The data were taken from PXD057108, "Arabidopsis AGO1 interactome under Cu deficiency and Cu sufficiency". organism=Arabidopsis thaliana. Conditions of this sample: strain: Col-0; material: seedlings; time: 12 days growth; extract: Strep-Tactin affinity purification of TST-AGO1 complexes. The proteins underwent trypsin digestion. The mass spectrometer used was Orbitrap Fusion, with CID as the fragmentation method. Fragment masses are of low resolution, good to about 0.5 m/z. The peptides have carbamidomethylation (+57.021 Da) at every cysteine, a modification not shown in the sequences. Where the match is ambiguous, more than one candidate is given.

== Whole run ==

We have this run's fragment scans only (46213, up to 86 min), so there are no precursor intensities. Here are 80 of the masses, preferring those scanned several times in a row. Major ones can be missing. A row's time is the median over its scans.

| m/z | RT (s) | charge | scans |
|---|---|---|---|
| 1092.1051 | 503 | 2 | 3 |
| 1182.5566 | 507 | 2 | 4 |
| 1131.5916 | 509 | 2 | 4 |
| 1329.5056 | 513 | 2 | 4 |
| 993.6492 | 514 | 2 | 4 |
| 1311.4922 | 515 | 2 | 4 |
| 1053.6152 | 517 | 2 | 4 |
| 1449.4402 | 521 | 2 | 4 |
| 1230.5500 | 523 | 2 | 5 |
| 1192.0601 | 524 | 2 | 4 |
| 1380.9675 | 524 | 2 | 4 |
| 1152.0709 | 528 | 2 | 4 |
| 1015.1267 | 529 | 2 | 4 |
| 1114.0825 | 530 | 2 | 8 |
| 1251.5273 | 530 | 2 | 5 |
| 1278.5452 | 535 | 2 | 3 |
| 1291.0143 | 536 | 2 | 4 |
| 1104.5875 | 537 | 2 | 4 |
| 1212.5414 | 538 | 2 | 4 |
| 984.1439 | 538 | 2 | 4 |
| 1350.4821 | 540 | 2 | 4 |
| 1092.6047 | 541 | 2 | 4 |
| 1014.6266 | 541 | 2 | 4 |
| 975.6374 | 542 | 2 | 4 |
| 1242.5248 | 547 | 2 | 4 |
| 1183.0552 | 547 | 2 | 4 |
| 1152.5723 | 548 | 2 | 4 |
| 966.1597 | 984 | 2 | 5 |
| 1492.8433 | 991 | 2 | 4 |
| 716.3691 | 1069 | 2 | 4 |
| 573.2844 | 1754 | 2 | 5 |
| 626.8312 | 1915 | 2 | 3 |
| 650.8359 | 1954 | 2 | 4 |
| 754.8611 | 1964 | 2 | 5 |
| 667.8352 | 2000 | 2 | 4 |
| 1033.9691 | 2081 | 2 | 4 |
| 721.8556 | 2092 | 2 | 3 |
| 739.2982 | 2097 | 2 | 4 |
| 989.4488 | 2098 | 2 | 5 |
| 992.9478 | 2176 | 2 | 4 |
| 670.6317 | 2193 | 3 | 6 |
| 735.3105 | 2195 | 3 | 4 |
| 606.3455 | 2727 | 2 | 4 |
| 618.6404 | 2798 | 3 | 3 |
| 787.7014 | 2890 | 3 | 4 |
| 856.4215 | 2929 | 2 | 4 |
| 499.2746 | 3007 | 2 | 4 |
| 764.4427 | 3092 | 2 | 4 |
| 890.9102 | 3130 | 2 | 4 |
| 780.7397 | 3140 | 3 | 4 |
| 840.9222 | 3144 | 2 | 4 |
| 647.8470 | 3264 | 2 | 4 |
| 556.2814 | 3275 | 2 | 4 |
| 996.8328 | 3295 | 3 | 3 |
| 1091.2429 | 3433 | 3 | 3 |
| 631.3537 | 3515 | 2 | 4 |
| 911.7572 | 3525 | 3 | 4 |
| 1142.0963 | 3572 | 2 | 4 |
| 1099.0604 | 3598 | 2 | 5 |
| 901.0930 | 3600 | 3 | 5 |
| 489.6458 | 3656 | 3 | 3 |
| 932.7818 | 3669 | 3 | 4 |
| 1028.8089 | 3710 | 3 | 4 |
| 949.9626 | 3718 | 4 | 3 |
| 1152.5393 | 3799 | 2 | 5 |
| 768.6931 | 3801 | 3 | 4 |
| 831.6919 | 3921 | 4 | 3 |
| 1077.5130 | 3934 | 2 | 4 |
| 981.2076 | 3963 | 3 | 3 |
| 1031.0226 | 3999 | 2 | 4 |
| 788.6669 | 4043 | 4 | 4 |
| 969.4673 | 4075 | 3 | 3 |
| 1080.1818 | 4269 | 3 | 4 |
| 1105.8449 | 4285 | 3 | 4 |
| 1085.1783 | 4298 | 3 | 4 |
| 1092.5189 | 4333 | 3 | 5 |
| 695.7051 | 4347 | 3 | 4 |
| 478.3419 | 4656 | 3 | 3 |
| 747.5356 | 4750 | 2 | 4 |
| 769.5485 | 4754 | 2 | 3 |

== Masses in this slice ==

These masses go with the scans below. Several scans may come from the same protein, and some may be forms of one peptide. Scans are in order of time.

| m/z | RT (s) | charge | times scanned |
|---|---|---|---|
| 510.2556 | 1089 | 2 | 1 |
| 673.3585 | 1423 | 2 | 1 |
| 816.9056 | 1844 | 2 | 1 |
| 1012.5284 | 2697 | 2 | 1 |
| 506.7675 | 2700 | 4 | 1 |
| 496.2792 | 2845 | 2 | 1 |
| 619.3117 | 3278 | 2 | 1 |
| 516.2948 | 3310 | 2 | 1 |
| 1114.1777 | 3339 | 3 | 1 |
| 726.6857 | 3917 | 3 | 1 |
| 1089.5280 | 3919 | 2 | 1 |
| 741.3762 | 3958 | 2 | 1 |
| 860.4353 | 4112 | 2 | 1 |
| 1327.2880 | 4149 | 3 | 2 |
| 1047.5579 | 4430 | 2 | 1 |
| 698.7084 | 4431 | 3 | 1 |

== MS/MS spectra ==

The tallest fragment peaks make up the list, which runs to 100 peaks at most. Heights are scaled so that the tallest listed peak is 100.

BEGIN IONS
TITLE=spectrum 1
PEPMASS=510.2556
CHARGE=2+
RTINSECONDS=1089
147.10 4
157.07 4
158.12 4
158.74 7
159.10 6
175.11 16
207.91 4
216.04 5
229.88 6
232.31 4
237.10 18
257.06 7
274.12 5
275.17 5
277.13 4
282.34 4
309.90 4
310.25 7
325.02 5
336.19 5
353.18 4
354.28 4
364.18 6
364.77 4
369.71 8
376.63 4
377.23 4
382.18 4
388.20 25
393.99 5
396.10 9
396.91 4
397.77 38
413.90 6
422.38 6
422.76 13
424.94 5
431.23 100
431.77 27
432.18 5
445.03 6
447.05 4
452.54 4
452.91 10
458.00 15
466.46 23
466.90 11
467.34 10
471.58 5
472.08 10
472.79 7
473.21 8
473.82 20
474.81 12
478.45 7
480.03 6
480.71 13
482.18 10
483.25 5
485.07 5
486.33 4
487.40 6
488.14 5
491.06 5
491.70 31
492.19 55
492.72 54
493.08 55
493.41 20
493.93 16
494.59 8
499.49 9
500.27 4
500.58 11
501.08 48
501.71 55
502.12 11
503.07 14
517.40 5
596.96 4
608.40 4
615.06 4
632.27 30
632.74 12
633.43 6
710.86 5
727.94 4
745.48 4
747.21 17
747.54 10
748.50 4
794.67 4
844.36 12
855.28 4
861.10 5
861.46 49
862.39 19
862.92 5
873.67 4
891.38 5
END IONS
Fragment matches: y1 (147.10), y3 (388.20), y4 (517.40), y5 (632.27), y6 (747.21), y7 (861.46), y7^2 (431.23), y8^2 (466.90), b2 (159.10), b5 (503.07), y7-NH3 (844.36), b5-H2O (485.07), b8-H2O (855.28), parent-H2O^2 (501.08), y7 13C (862.39)
Top hit: SANDDELKK, near certain
Protein: hypothetical protein (AT9943_LOCUS18035, A0A7G2F4B1)

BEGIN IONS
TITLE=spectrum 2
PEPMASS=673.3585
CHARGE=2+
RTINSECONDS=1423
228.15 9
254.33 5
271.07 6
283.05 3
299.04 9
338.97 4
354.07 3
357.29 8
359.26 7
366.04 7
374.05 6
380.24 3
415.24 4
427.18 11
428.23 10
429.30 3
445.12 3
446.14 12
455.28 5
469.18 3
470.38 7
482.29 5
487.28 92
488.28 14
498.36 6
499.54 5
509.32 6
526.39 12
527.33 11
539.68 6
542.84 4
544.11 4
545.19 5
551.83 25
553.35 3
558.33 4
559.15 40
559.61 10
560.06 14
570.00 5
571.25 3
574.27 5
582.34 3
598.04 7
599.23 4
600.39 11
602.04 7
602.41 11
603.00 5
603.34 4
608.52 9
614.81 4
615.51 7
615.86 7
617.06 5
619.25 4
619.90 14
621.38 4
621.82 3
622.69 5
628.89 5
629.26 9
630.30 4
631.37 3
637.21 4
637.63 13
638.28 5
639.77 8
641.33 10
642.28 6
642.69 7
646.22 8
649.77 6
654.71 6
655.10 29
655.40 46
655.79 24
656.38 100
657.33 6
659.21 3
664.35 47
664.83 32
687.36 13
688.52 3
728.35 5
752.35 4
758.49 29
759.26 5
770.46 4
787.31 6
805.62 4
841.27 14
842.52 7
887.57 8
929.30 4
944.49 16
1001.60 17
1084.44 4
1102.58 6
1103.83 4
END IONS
Fragment matches: y4 (487.28), y5 (600.39), y6 (687.36), y7 (758.49), y8 (887.57), y9 (944.49), y10 (1001.60), y11 (1102.58), y11^2 (551.83), y12^2 (602.41), b8 (659.21), y5-H2O (582.34), b8-H2O (641.33), b9-H2O (728.35), parent-H2O^2 (664.35), y4 13C (488.28), y6 13C (688.52)
Top hit: AATTGGEASIPSRK, near certain
Protein: hypothetical protein (AT9943_LOCUS18035, A0A7G2F4B1)

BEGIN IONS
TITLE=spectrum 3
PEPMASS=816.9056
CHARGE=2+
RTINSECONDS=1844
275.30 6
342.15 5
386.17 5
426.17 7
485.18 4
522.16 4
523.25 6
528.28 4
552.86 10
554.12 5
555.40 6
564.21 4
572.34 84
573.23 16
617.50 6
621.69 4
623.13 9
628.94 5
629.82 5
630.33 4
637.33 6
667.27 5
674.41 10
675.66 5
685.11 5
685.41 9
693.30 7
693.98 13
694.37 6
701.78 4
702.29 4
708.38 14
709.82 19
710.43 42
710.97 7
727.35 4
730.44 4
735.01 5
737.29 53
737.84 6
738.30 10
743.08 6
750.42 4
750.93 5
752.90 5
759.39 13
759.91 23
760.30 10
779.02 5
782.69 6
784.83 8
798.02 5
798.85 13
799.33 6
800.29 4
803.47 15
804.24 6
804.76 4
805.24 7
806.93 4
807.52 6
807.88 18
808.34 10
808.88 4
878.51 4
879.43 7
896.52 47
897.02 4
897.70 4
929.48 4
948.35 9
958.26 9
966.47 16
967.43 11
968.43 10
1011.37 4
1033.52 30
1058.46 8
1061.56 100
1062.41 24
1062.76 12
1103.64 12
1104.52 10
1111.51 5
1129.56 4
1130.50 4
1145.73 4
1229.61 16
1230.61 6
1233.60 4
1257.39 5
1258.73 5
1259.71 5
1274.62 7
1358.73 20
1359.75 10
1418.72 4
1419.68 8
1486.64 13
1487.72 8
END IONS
Fragment matches: y2 (275.30), y5 (572.34), y6 (685.41), y8 (896.52), y10 (1111.51), y11 (1274.62), b4 (522.16), b6 (737.29), b8 (948.35), b9 (1061.56), b11 (1229.61), b12 (1358.73), b13 (1486.64), y3-H2O (386.17), y5-NH3 (555.40), y8-H2O (878.51), b3-NH3 (342.15), a9 (1033.52), parent-H2O^2 (807.88), y5 13C (573.23), b9 13C (1062.41), b11 13C (1230.61), b12 13C (1359.75), b13 13C (1487.72)
Top hit: SRDYTNPNLPAEQK, near certain
Protein: Polypyrimidine tract-binding protein homolog 3 (At1g43190, Q6ICX4)

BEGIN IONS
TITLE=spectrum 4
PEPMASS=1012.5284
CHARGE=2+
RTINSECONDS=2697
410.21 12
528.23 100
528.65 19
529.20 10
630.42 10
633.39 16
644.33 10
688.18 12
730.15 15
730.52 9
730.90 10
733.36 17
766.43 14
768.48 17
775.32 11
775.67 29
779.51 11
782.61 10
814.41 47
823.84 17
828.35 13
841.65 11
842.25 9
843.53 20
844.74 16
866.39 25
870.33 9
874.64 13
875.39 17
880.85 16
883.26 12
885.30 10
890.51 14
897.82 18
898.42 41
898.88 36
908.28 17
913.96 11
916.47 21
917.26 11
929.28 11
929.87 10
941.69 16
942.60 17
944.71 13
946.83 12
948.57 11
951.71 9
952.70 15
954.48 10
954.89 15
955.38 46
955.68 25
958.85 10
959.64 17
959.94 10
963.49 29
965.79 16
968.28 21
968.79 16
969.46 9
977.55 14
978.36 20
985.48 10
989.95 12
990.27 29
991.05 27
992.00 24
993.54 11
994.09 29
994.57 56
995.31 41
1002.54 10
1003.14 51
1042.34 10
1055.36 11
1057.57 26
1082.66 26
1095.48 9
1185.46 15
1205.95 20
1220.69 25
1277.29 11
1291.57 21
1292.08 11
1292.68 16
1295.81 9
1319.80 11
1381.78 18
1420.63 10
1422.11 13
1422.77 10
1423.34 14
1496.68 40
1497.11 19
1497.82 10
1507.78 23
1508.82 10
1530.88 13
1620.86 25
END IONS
Fragment matches: y4 (528.23), y6 (730.52), y7 (843.53), y8 (942.60), y9 (1057.57), y10 (1220.69), y11 (1291.57), y12 (1420.63), y13 (1507.78), y14 (1620.86), b6 (733.36), b9 (1082.66), b12 (1381.78), b13 (1496.68), parent-H2O^2 (1003.14), y13 13C (1508.82)
Top hit: FKQISEAYDVLSDPQKR, near certain
Protein: hypothetical protein (AT9943_LOCUS18035, A0A7G2F4B1)

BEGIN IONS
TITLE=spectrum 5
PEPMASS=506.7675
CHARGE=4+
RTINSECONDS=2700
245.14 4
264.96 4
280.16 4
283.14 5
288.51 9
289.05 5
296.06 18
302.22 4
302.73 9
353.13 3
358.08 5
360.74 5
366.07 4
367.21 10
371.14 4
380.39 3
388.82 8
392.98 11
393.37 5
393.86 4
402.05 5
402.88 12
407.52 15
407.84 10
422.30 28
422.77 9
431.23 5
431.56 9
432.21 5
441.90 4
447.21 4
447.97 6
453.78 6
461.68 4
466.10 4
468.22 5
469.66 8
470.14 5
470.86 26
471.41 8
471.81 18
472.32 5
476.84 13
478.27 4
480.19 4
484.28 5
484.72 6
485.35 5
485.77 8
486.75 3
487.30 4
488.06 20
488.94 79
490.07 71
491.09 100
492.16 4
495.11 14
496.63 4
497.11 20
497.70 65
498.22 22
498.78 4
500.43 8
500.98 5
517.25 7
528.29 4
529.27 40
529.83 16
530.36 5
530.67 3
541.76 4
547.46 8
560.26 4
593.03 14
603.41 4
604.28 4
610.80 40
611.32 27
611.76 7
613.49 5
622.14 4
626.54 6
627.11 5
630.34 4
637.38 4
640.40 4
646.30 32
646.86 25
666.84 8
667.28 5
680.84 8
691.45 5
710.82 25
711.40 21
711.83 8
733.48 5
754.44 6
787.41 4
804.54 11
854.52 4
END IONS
Fragment matches: y3 (431.23), y4 (528.29), y7^2 (422.30), y9^2 (529.27), y10^2 (610.80), y10^3 (407.84), y11^2 (646.30), y12^2 (710.82), b4 (517.25), b5 (604.28), b5^2 (302.73), b6 (733.48), b6^2 (367.21), b7 (804.54), b7^2 (402.88)
Top hit: FKQISEAYDVLSDPQKR, near certain
Protein: hypothetical protein (AT9943_LOCUS18035, A0A7G2F4B1)

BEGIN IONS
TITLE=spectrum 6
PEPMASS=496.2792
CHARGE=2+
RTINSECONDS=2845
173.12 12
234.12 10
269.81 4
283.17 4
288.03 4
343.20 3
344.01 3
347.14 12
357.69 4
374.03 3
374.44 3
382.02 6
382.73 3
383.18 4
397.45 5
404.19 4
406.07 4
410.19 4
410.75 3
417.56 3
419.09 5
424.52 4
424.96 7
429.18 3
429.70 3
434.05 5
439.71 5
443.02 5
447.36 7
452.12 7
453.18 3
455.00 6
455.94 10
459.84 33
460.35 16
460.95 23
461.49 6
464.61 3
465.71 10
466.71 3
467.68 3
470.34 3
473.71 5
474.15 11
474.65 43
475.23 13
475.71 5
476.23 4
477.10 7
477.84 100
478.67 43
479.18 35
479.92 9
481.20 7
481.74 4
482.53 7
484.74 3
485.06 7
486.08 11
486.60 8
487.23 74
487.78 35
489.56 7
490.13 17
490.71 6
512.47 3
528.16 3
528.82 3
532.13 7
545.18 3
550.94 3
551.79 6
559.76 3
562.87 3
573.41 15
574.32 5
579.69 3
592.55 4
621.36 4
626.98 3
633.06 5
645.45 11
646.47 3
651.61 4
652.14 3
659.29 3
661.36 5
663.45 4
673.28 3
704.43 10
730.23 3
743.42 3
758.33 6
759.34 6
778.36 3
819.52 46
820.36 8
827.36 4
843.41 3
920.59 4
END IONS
Fragment matches: y2 (234.12), y3 (347.14), y4 (460.35), y5 (573.41), y6 (704.43), y7 (819.52), y8 (920.59), b2 (173.12), b3 (288.03), b4 (419.09), b6 (645.45), b7 (758.33), parent-H2O^2 (487.23), y5 13C (574.32), b6 13C (646.47), y7 13C (820.36)
Top hit: ATDMILLSK, near certain
Protein: Peroxisomal fatty acid beta-oxidation multifunctional protein AIM1 (AIM1, Q9ZPI6)

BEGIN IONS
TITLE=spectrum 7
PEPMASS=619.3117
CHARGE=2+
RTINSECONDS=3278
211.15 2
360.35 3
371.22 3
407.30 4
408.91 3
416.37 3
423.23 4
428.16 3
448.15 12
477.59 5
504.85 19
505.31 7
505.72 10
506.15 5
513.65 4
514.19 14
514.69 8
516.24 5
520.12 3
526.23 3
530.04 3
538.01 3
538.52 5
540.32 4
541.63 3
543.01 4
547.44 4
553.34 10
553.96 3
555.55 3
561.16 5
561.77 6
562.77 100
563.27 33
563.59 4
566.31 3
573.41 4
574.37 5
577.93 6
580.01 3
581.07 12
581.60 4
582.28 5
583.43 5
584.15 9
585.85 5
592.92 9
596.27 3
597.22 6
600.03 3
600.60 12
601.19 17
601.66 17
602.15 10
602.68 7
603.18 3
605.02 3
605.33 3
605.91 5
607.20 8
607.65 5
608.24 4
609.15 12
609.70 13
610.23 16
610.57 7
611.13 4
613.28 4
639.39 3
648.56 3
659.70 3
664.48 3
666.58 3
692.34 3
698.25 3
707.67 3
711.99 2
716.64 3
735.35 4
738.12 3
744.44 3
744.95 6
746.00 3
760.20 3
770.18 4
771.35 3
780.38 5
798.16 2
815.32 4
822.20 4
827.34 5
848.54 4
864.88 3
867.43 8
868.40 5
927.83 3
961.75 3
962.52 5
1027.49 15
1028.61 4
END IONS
Fragment matches: y3 (423.23), y6 (780.38), y7 (867.43), y8 (1027.49), y8^2 (514.19), y9^2 (562.77), b2 (211.15), b3 (371.22), b7 (815.32), b5-H2O (553.34), parent-H2O^2 (610.23), y7 13C (868.40), y8 13C (1028.61)
Top hit: LPCSLEDLYK, near certain
Protein: hypothetical protein (AT9943_LOCUS18035, A0A7G2F4B1)

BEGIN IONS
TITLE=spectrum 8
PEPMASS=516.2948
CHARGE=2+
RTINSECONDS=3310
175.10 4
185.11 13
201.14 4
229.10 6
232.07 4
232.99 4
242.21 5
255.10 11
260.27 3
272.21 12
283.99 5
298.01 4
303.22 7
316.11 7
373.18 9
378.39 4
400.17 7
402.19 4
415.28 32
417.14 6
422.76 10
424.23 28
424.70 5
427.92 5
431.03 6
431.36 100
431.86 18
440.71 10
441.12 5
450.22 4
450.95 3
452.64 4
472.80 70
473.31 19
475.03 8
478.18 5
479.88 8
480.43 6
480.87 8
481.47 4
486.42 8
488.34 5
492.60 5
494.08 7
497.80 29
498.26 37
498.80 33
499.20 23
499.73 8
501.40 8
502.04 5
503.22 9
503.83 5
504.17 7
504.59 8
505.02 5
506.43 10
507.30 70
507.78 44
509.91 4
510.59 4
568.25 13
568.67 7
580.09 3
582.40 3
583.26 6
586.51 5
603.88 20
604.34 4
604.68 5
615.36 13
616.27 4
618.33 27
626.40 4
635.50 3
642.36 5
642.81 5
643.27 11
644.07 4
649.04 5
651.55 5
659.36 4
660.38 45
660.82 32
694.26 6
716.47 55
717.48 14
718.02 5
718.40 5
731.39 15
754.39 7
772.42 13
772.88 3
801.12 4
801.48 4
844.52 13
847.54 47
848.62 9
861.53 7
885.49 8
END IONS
Fragment matches: y2 (260.27), y3 (373.18), y4 (486.42), y5 (615.36), y6 (716.47), y7 (847.54), y7^2 (424.23), y8^2 (472.80), b2 (185.11), b3 (316.11), b4 (417.14), b6 (659.36), b7 (772.42), b8 (885.49), y2-H2O (242.21), b7-H2O (754.39), parent-H2O^2 (507.30), y5 13C (616.27), y6 13C (717.48), y7 13C (848.62)
Top hit: SPMTELLLK, near certain
Protein: Peroxisomal fatty acid beta-oxidation multifunctional protein AIM1 (AIM1, Q9ZPI6)

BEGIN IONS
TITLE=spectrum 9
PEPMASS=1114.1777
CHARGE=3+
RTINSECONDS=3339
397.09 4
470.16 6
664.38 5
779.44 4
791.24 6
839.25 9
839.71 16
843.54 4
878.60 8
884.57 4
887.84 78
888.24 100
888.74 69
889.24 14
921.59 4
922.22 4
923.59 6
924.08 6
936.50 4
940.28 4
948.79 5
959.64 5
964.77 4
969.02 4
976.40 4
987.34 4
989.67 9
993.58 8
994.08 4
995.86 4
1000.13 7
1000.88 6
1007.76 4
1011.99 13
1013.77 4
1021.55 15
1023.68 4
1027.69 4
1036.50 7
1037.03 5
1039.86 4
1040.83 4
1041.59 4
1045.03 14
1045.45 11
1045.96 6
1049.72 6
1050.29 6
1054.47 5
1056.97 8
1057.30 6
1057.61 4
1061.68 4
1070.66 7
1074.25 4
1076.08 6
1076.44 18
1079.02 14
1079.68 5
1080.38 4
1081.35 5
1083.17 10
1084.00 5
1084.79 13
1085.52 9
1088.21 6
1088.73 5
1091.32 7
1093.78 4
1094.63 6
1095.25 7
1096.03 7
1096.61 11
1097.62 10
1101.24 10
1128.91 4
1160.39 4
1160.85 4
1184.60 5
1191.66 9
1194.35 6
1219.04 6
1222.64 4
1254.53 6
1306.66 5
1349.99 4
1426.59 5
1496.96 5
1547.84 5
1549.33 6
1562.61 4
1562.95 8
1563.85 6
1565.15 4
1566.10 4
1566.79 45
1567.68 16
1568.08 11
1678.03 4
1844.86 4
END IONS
Fragment matches: y11 (1021.55), y12 (1184.60), y16 (1426.59), y19^2 (839.71), y20^2 (888.24), y21^2 (923.59), y24^2 (1101.24), y26^2 (1194.35), b14 (1566.79), b19^2 (993.58), b22^2 (1079.02), b8-H2O (936.50), b14 13C (1567.68)
Top hit: AIYEQYGEEGLNQAPPPGAGGGYPGGSDAGASFR, very likely
Protein: hypothetical protein (AT9943_LOCUS18035, A0A7G2F4B1)

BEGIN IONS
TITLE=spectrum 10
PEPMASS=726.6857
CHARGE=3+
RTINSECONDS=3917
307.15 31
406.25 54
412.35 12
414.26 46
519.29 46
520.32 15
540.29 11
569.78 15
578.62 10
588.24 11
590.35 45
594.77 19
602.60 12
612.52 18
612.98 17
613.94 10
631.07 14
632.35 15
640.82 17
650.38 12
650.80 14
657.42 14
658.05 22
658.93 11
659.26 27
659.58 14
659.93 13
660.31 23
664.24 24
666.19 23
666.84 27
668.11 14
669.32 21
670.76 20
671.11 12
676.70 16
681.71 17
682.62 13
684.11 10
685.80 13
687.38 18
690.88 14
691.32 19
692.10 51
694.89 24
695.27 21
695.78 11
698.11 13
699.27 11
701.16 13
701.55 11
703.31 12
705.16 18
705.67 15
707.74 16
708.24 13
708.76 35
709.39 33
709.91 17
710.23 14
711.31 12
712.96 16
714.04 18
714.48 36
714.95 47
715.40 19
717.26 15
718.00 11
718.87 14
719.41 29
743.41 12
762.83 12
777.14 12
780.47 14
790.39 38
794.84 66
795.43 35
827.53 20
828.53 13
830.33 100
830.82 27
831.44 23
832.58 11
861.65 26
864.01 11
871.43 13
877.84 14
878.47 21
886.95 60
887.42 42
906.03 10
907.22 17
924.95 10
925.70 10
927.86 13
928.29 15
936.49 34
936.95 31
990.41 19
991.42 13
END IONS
Fragment matches: y2 (307.15), y3 (406.25), y4 (519.29), y5 (590.35), y6 (719.41), y7 (790.39), b4 (412.35), b5 (540.29), b6 (687.38), b10^2 (594.77), b12^2 (694.89), b14^2 (794.84), b15^2 (830.33), b16^2 (886.95), b17^2 (936.49), y9 or y17^2 (990.41), y4 13C (520.32)
Top hit: QALVQFENEEEAAEALVCK, very likely
Protein: Polypyrimidine tract-binding protein homolog 3 (At1g43190, Q6ICX4)

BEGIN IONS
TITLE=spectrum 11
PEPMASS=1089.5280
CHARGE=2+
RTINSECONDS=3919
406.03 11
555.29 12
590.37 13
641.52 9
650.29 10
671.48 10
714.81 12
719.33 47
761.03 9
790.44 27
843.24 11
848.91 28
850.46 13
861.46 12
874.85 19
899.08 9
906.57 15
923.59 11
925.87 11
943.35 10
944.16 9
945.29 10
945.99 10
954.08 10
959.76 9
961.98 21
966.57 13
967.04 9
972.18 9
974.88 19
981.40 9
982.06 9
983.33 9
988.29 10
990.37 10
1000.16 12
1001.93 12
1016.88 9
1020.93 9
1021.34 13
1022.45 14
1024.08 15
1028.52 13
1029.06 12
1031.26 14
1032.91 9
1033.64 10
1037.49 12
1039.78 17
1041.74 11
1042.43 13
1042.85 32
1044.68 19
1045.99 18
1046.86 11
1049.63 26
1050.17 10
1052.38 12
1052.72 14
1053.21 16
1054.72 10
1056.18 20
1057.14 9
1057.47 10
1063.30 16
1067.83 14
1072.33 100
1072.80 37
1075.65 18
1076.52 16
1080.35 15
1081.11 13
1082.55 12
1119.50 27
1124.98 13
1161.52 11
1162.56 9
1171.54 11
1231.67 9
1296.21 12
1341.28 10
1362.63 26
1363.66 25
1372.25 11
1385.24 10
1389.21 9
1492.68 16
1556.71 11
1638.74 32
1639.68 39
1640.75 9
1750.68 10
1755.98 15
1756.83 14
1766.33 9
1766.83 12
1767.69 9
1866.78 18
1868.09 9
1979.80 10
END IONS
Same neutral mass as scan 10, in a different charge state and at about the same time. Shared peaks include that scan's y5, y6 and y7.
Fragment matches: y5 (590.37), y6 (719.33), y7 (790.44), y8 (861.46), y10 (1119.50), y12 (1362.63), y14 (1638.74), y15 (1766.83), b10-NH3 (1171.54), y9 or y17^2 (990.37), y12 13C (1363.66), y14 13C (1639.68), y15 13C (1767.69)
Top hit: QALVQFENEEEAAEALVCK, near certain
Protein: Polypyrimidine tract-binding protein homolog 3 (At1g43190, Q6ICX4)

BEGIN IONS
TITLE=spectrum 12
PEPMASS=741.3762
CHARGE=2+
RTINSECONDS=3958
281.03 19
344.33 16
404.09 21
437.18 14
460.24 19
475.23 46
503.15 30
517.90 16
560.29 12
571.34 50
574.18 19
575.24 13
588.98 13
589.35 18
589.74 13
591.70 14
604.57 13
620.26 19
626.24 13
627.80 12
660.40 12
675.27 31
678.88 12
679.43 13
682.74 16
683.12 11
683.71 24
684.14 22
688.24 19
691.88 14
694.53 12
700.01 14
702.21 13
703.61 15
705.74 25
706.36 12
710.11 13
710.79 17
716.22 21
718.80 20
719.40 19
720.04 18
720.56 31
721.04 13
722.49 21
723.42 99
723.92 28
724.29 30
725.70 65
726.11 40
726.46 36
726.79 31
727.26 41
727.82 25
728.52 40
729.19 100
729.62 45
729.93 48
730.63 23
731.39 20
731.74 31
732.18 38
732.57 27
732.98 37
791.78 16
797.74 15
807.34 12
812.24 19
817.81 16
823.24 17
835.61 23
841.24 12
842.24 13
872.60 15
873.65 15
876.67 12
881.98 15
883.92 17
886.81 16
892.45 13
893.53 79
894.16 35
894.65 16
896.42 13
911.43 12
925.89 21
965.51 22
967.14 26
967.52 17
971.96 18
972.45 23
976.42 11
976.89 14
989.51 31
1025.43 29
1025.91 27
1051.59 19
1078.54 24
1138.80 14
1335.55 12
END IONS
Fragment matches: y4 (404.09), y5 (475.23), y6 (574.18), y7 (675.27), y9 (893.53), y11 (1051.59), b3 (344.33), b6 (589.35), b8 (807.34), b11 (1078.54), b14 (1335.55), b6-H2O (571.34), b10-H2O (989.51), parent-H2O^2 (732.18)
Top hit: [+42.0106]-TTVSSAFATVAEGAK, near certain
Protein: Protein PAL OF QUIRKY (POQ, Q9LF06)

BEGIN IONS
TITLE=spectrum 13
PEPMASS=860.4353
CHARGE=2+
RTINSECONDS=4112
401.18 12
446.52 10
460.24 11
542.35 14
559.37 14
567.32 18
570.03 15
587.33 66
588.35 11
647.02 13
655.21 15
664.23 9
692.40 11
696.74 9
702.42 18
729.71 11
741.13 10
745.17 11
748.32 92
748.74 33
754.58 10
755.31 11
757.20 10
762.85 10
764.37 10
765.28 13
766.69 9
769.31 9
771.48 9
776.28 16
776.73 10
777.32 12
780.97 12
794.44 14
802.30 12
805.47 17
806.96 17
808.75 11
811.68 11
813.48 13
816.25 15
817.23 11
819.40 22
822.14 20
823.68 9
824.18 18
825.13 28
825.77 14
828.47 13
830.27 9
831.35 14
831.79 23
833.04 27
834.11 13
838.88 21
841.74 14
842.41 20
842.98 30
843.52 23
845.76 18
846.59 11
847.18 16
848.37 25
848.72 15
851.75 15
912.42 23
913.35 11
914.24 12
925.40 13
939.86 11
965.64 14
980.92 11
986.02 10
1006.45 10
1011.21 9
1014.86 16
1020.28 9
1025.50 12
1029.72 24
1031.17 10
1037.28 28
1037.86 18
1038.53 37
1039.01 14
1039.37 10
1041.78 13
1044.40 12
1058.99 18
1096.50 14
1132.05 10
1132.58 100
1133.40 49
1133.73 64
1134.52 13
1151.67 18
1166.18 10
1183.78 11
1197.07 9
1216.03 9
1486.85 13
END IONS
Fragment matches: y7 (794.44), y9 (1038.53), y10 (1151.67), y13^2 (748.32), b13 (1486.85)
Top hit: [-17.0265]-QLPCSLEDLYKGVSK, near certain
Protein: hypothetical protein (AT9943_LOCUS18035, A0A7G2F4B1)

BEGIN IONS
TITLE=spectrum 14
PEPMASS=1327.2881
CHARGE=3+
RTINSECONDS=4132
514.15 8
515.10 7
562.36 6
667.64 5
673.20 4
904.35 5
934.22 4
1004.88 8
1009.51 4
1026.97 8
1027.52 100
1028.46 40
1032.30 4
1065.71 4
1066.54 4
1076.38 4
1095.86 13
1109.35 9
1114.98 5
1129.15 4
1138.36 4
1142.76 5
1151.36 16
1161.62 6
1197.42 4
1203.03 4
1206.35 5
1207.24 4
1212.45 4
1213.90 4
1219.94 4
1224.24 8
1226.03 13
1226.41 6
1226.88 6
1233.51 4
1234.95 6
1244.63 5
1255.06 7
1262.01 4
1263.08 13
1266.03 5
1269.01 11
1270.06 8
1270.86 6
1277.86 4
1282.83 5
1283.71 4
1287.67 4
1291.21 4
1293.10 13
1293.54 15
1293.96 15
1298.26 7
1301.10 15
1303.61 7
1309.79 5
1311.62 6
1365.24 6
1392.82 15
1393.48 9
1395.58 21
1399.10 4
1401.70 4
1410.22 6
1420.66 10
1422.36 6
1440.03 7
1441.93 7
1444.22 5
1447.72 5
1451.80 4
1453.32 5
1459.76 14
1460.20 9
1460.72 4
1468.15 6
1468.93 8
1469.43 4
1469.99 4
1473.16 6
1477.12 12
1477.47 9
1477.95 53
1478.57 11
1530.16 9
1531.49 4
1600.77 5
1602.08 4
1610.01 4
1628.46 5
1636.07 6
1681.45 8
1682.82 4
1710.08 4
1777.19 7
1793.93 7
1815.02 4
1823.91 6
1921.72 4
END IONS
Fragment matches: y5 (562.36), y10 (1027.52), y10^2 (514.15), y14 (1311.62), y17 (1600.77), y26^2 (1244.63), y27^2 (1293.10), y29^2 (1410.22), y30^2 (1459.76), b8 (904.35), b11 (1161.62), b13 (1395.58), b24^2 (1226.03), b29^2 (1420.66), b30^2 (1477.12), y10-H2O (1009.51), y10 13C (1028.46)
Top hit: SSHPCYGDTGVAYPQMANTSAIAAAFGGGLPPGITGTNDR, very likely
Protein: Polypyrimidine tract-binding protein homolog 3 (At1g43190, Q6ICX4)

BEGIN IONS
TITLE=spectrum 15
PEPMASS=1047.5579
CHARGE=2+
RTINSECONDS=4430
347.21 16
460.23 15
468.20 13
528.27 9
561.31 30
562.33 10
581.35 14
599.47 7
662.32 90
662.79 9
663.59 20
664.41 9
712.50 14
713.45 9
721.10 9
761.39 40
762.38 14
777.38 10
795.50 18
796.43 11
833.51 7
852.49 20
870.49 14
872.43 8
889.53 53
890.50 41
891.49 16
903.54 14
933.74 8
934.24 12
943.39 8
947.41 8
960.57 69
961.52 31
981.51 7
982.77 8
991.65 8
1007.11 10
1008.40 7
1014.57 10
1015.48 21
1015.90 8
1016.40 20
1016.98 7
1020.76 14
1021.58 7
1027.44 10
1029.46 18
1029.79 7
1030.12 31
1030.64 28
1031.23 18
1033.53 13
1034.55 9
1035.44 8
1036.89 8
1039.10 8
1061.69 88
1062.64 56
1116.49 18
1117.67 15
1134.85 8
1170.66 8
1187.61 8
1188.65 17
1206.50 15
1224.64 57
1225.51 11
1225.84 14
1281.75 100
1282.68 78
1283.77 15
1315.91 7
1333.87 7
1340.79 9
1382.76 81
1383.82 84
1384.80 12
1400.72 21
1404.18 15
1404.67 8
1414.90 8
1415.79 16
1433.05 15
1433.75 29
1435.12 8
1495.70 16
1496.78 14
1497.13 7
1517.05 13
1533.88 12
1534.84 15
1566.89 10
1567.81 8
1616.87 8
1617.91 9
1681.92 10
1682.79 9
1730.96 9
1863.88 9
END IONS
Fragment matches: y3 (347.21), y4 (460.23), y5 (561.31), y6 (662.32), y7 (761.39), y8 (889.53), y9 (960.57), y10 (1061.69), y11 (1224.64), y12 (1281.75), y13 (1382.76), y14 (1495.70), y15 (1566.89), y16 (1681.92), y18^2 (947.41), b5 (528.27), b6 (599.47), b7 (712.50), b9 (870.49), b10 (1033.53), b13 (1333.87), b15 (1533.88), y9-NH3 (943.39), b6-H2O (581.35), b8-H2O (795.50), b9-H2O (852.49), b12-H2O (1187.61), b13-H2O (1315.91), b14-H2O (1414.90), b14-NH3 (1415.79), b16-H2O (1616.87), b16-NH3 (1617.91), b17-NH3 (1730.96), y5 13C (562.33), y7 13C (762.38), b8-H2O 13C (796.43), y9 13C (961.52), b10 13C (1034.55), y10 13C (1062.64), y11 13C (1225.51), y12 13C (1282.68), y13 13C (1383.82), y14 13C (1496.78), y15 13C (1567.81), y16 13C (1682.79)
Top hit: ISLVDALTGYTAQVTTLDGR, near certain
Protein: hypothetical protein (AT9943_LOCUS18035, A0A7G2F4B1)

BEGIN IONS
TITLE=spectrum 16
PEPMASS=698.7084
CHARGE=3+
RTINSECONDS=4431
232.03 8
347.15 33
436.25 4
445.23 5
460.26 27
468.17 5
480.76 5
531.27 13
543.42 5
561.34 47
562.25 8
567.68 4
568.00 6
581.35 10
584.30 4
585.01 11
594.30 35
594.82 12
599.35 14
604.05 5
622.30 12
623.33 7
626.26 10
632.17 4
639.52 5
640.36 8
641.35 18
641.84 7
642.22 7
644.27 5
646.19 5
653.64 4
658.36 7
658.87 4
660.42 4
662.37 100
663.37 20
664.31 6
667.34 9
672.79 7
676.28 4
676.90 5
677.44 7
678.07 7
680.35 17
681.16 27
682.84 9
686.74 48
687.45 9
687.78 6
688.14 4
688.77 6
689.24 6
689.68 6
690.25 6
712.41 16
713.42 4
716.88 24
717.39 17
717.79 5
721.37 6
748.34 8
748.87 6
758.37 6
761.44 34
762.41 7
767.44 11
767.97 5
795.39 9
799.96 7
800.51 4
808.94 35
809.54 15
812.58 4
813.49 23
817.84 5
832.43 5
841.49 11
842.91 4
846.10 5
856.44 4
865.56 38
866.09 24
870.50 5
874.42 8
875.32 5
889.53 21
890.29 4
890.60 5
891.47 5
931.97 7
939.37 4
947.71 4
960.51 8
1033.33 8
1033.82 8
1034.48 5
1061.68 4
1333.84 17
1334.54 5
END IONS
The same neutral mass as scan 15, in a different charge state and at about the same time. Shared peaks include that scan's y3, y4, y5, y6, y7, y8, y10 and y18^2.
Fragment matches: y3 (347.15), y4 (460.26), y5 (561.34), y6 (662.37), y7 (761.44), y8 (889.53), y10 (1061.68), y10^2 (531.27), y12^2 (641.35), y14^2 (748.34), y16^2 (841.49), y18^2 (947.71), b6 (599.35), b7 (712.41), b8 (813.49), b9 (870.50), b13 (1333.84), b13^2 (667.34), b14^2 (716.88), b15^2 (767.44), b18^2 (931.97), y13-H2O^2 (682.84), b6-H2O (581.35), b8-H2O (795.39), b12-H2O^2 (594.30), b16-H2O^2 (808.94), b17-H2O^2 (865.56), y5 13C (562.25), y6 13C (663.37), b7 13C (713.42), y7 13C (762.41)
Top hit: ISLVDALTGYTAQVTTLDGR, near certain
Protein: hypothetical protein (AT9943_LOCUS18035, A0A7G2F4B1)

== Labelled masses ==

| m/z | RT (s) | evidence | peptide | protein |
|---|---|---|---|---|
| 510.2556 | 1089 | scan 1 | SANDDELKK | hypothetical protein (A0A7G2F4B1) |
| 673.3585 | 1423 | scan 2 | AATTGGEASIPSRK | hypothetical protein (A0A7G2F4B1) |
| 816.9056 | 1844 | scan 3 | SRDYTNPNLPAEQK | At1g43190 |
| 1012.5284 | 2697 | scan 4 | FKQISEAYDVLSDPQKR | hypothetical protein (A0A7G2F4B1) |
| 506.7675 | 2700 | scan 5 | FKQISEAYDVLSDPQKR | hypothetical protein (A0A7G2F4B1) |
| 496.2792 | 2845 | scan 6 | ATDMILLSK | AIM1 |
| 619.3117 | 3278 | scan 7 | LPCSLEDLYK | hypothetical protein (A0A7G2F4B1) |
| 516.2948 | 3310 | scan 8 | SPMTELLLK | AIM1 |
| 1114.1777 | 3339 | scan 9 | AIYEQYGEEGLNQAPPPGAGGGYPGGSDAGASFR | hypothetical protein (A0A7G2F4B1) |
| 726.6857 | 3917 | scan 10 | QALVQFENEEEAAEALVCK | At1g43190 |
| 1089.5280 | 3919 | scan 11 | QALVQFENEEEAAEALVCK | At1g43190 |
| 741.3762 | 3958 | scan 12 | [+42.0106]-TTVSSAFATVAEGAK | POQ |
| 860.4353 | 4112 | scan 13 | [-17.0265]-QLPCSLEDLYKGVSK | hypothetical protein (A0A7G2F4B1) |
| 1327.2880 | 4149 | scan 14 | SSHPCYGDTGVAYPQMANTSAIAAAFGGGLPPGITGTNDR | At1g43190 |
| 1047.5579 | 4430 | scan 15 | ISLVDALTGYTAQVTTLDGR | hypothetical protein (A0A7G2F4B1) |
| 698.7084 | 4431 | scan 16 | ISLVDALTGYTAQVTTLDGR | hypothetical protein (A0A7G2F4B1) |

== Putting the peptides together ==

- Scans 1, 2, 4, 5, 7, 9, 13, 15 and 16: 7 peptides of hypothetical protein (AT9943_LOCUS18035, A0A7G2F4B1). These scans cover residues 1347-1355, 1380-1430, 1476-1489, 1496-1510 and 1588-1607 of its 1668 residues.
- Scans 3, 10, 11 and 14: 3 peptides of Polypyrimidine tract-binding protein homolog 3 (At1g43190, Q6ICX4). These scans cover residues 189-202, 205-244 and 394-412 of its 432 residues.
- Scans 6 and 8: 2 peptides of Peroxisomal fatty acid beta-oxidation multifunctional protein AIM1 (AIM1, Q9ZPI6). These scans cover residues 160-168 and 562-570 of its 721 residues.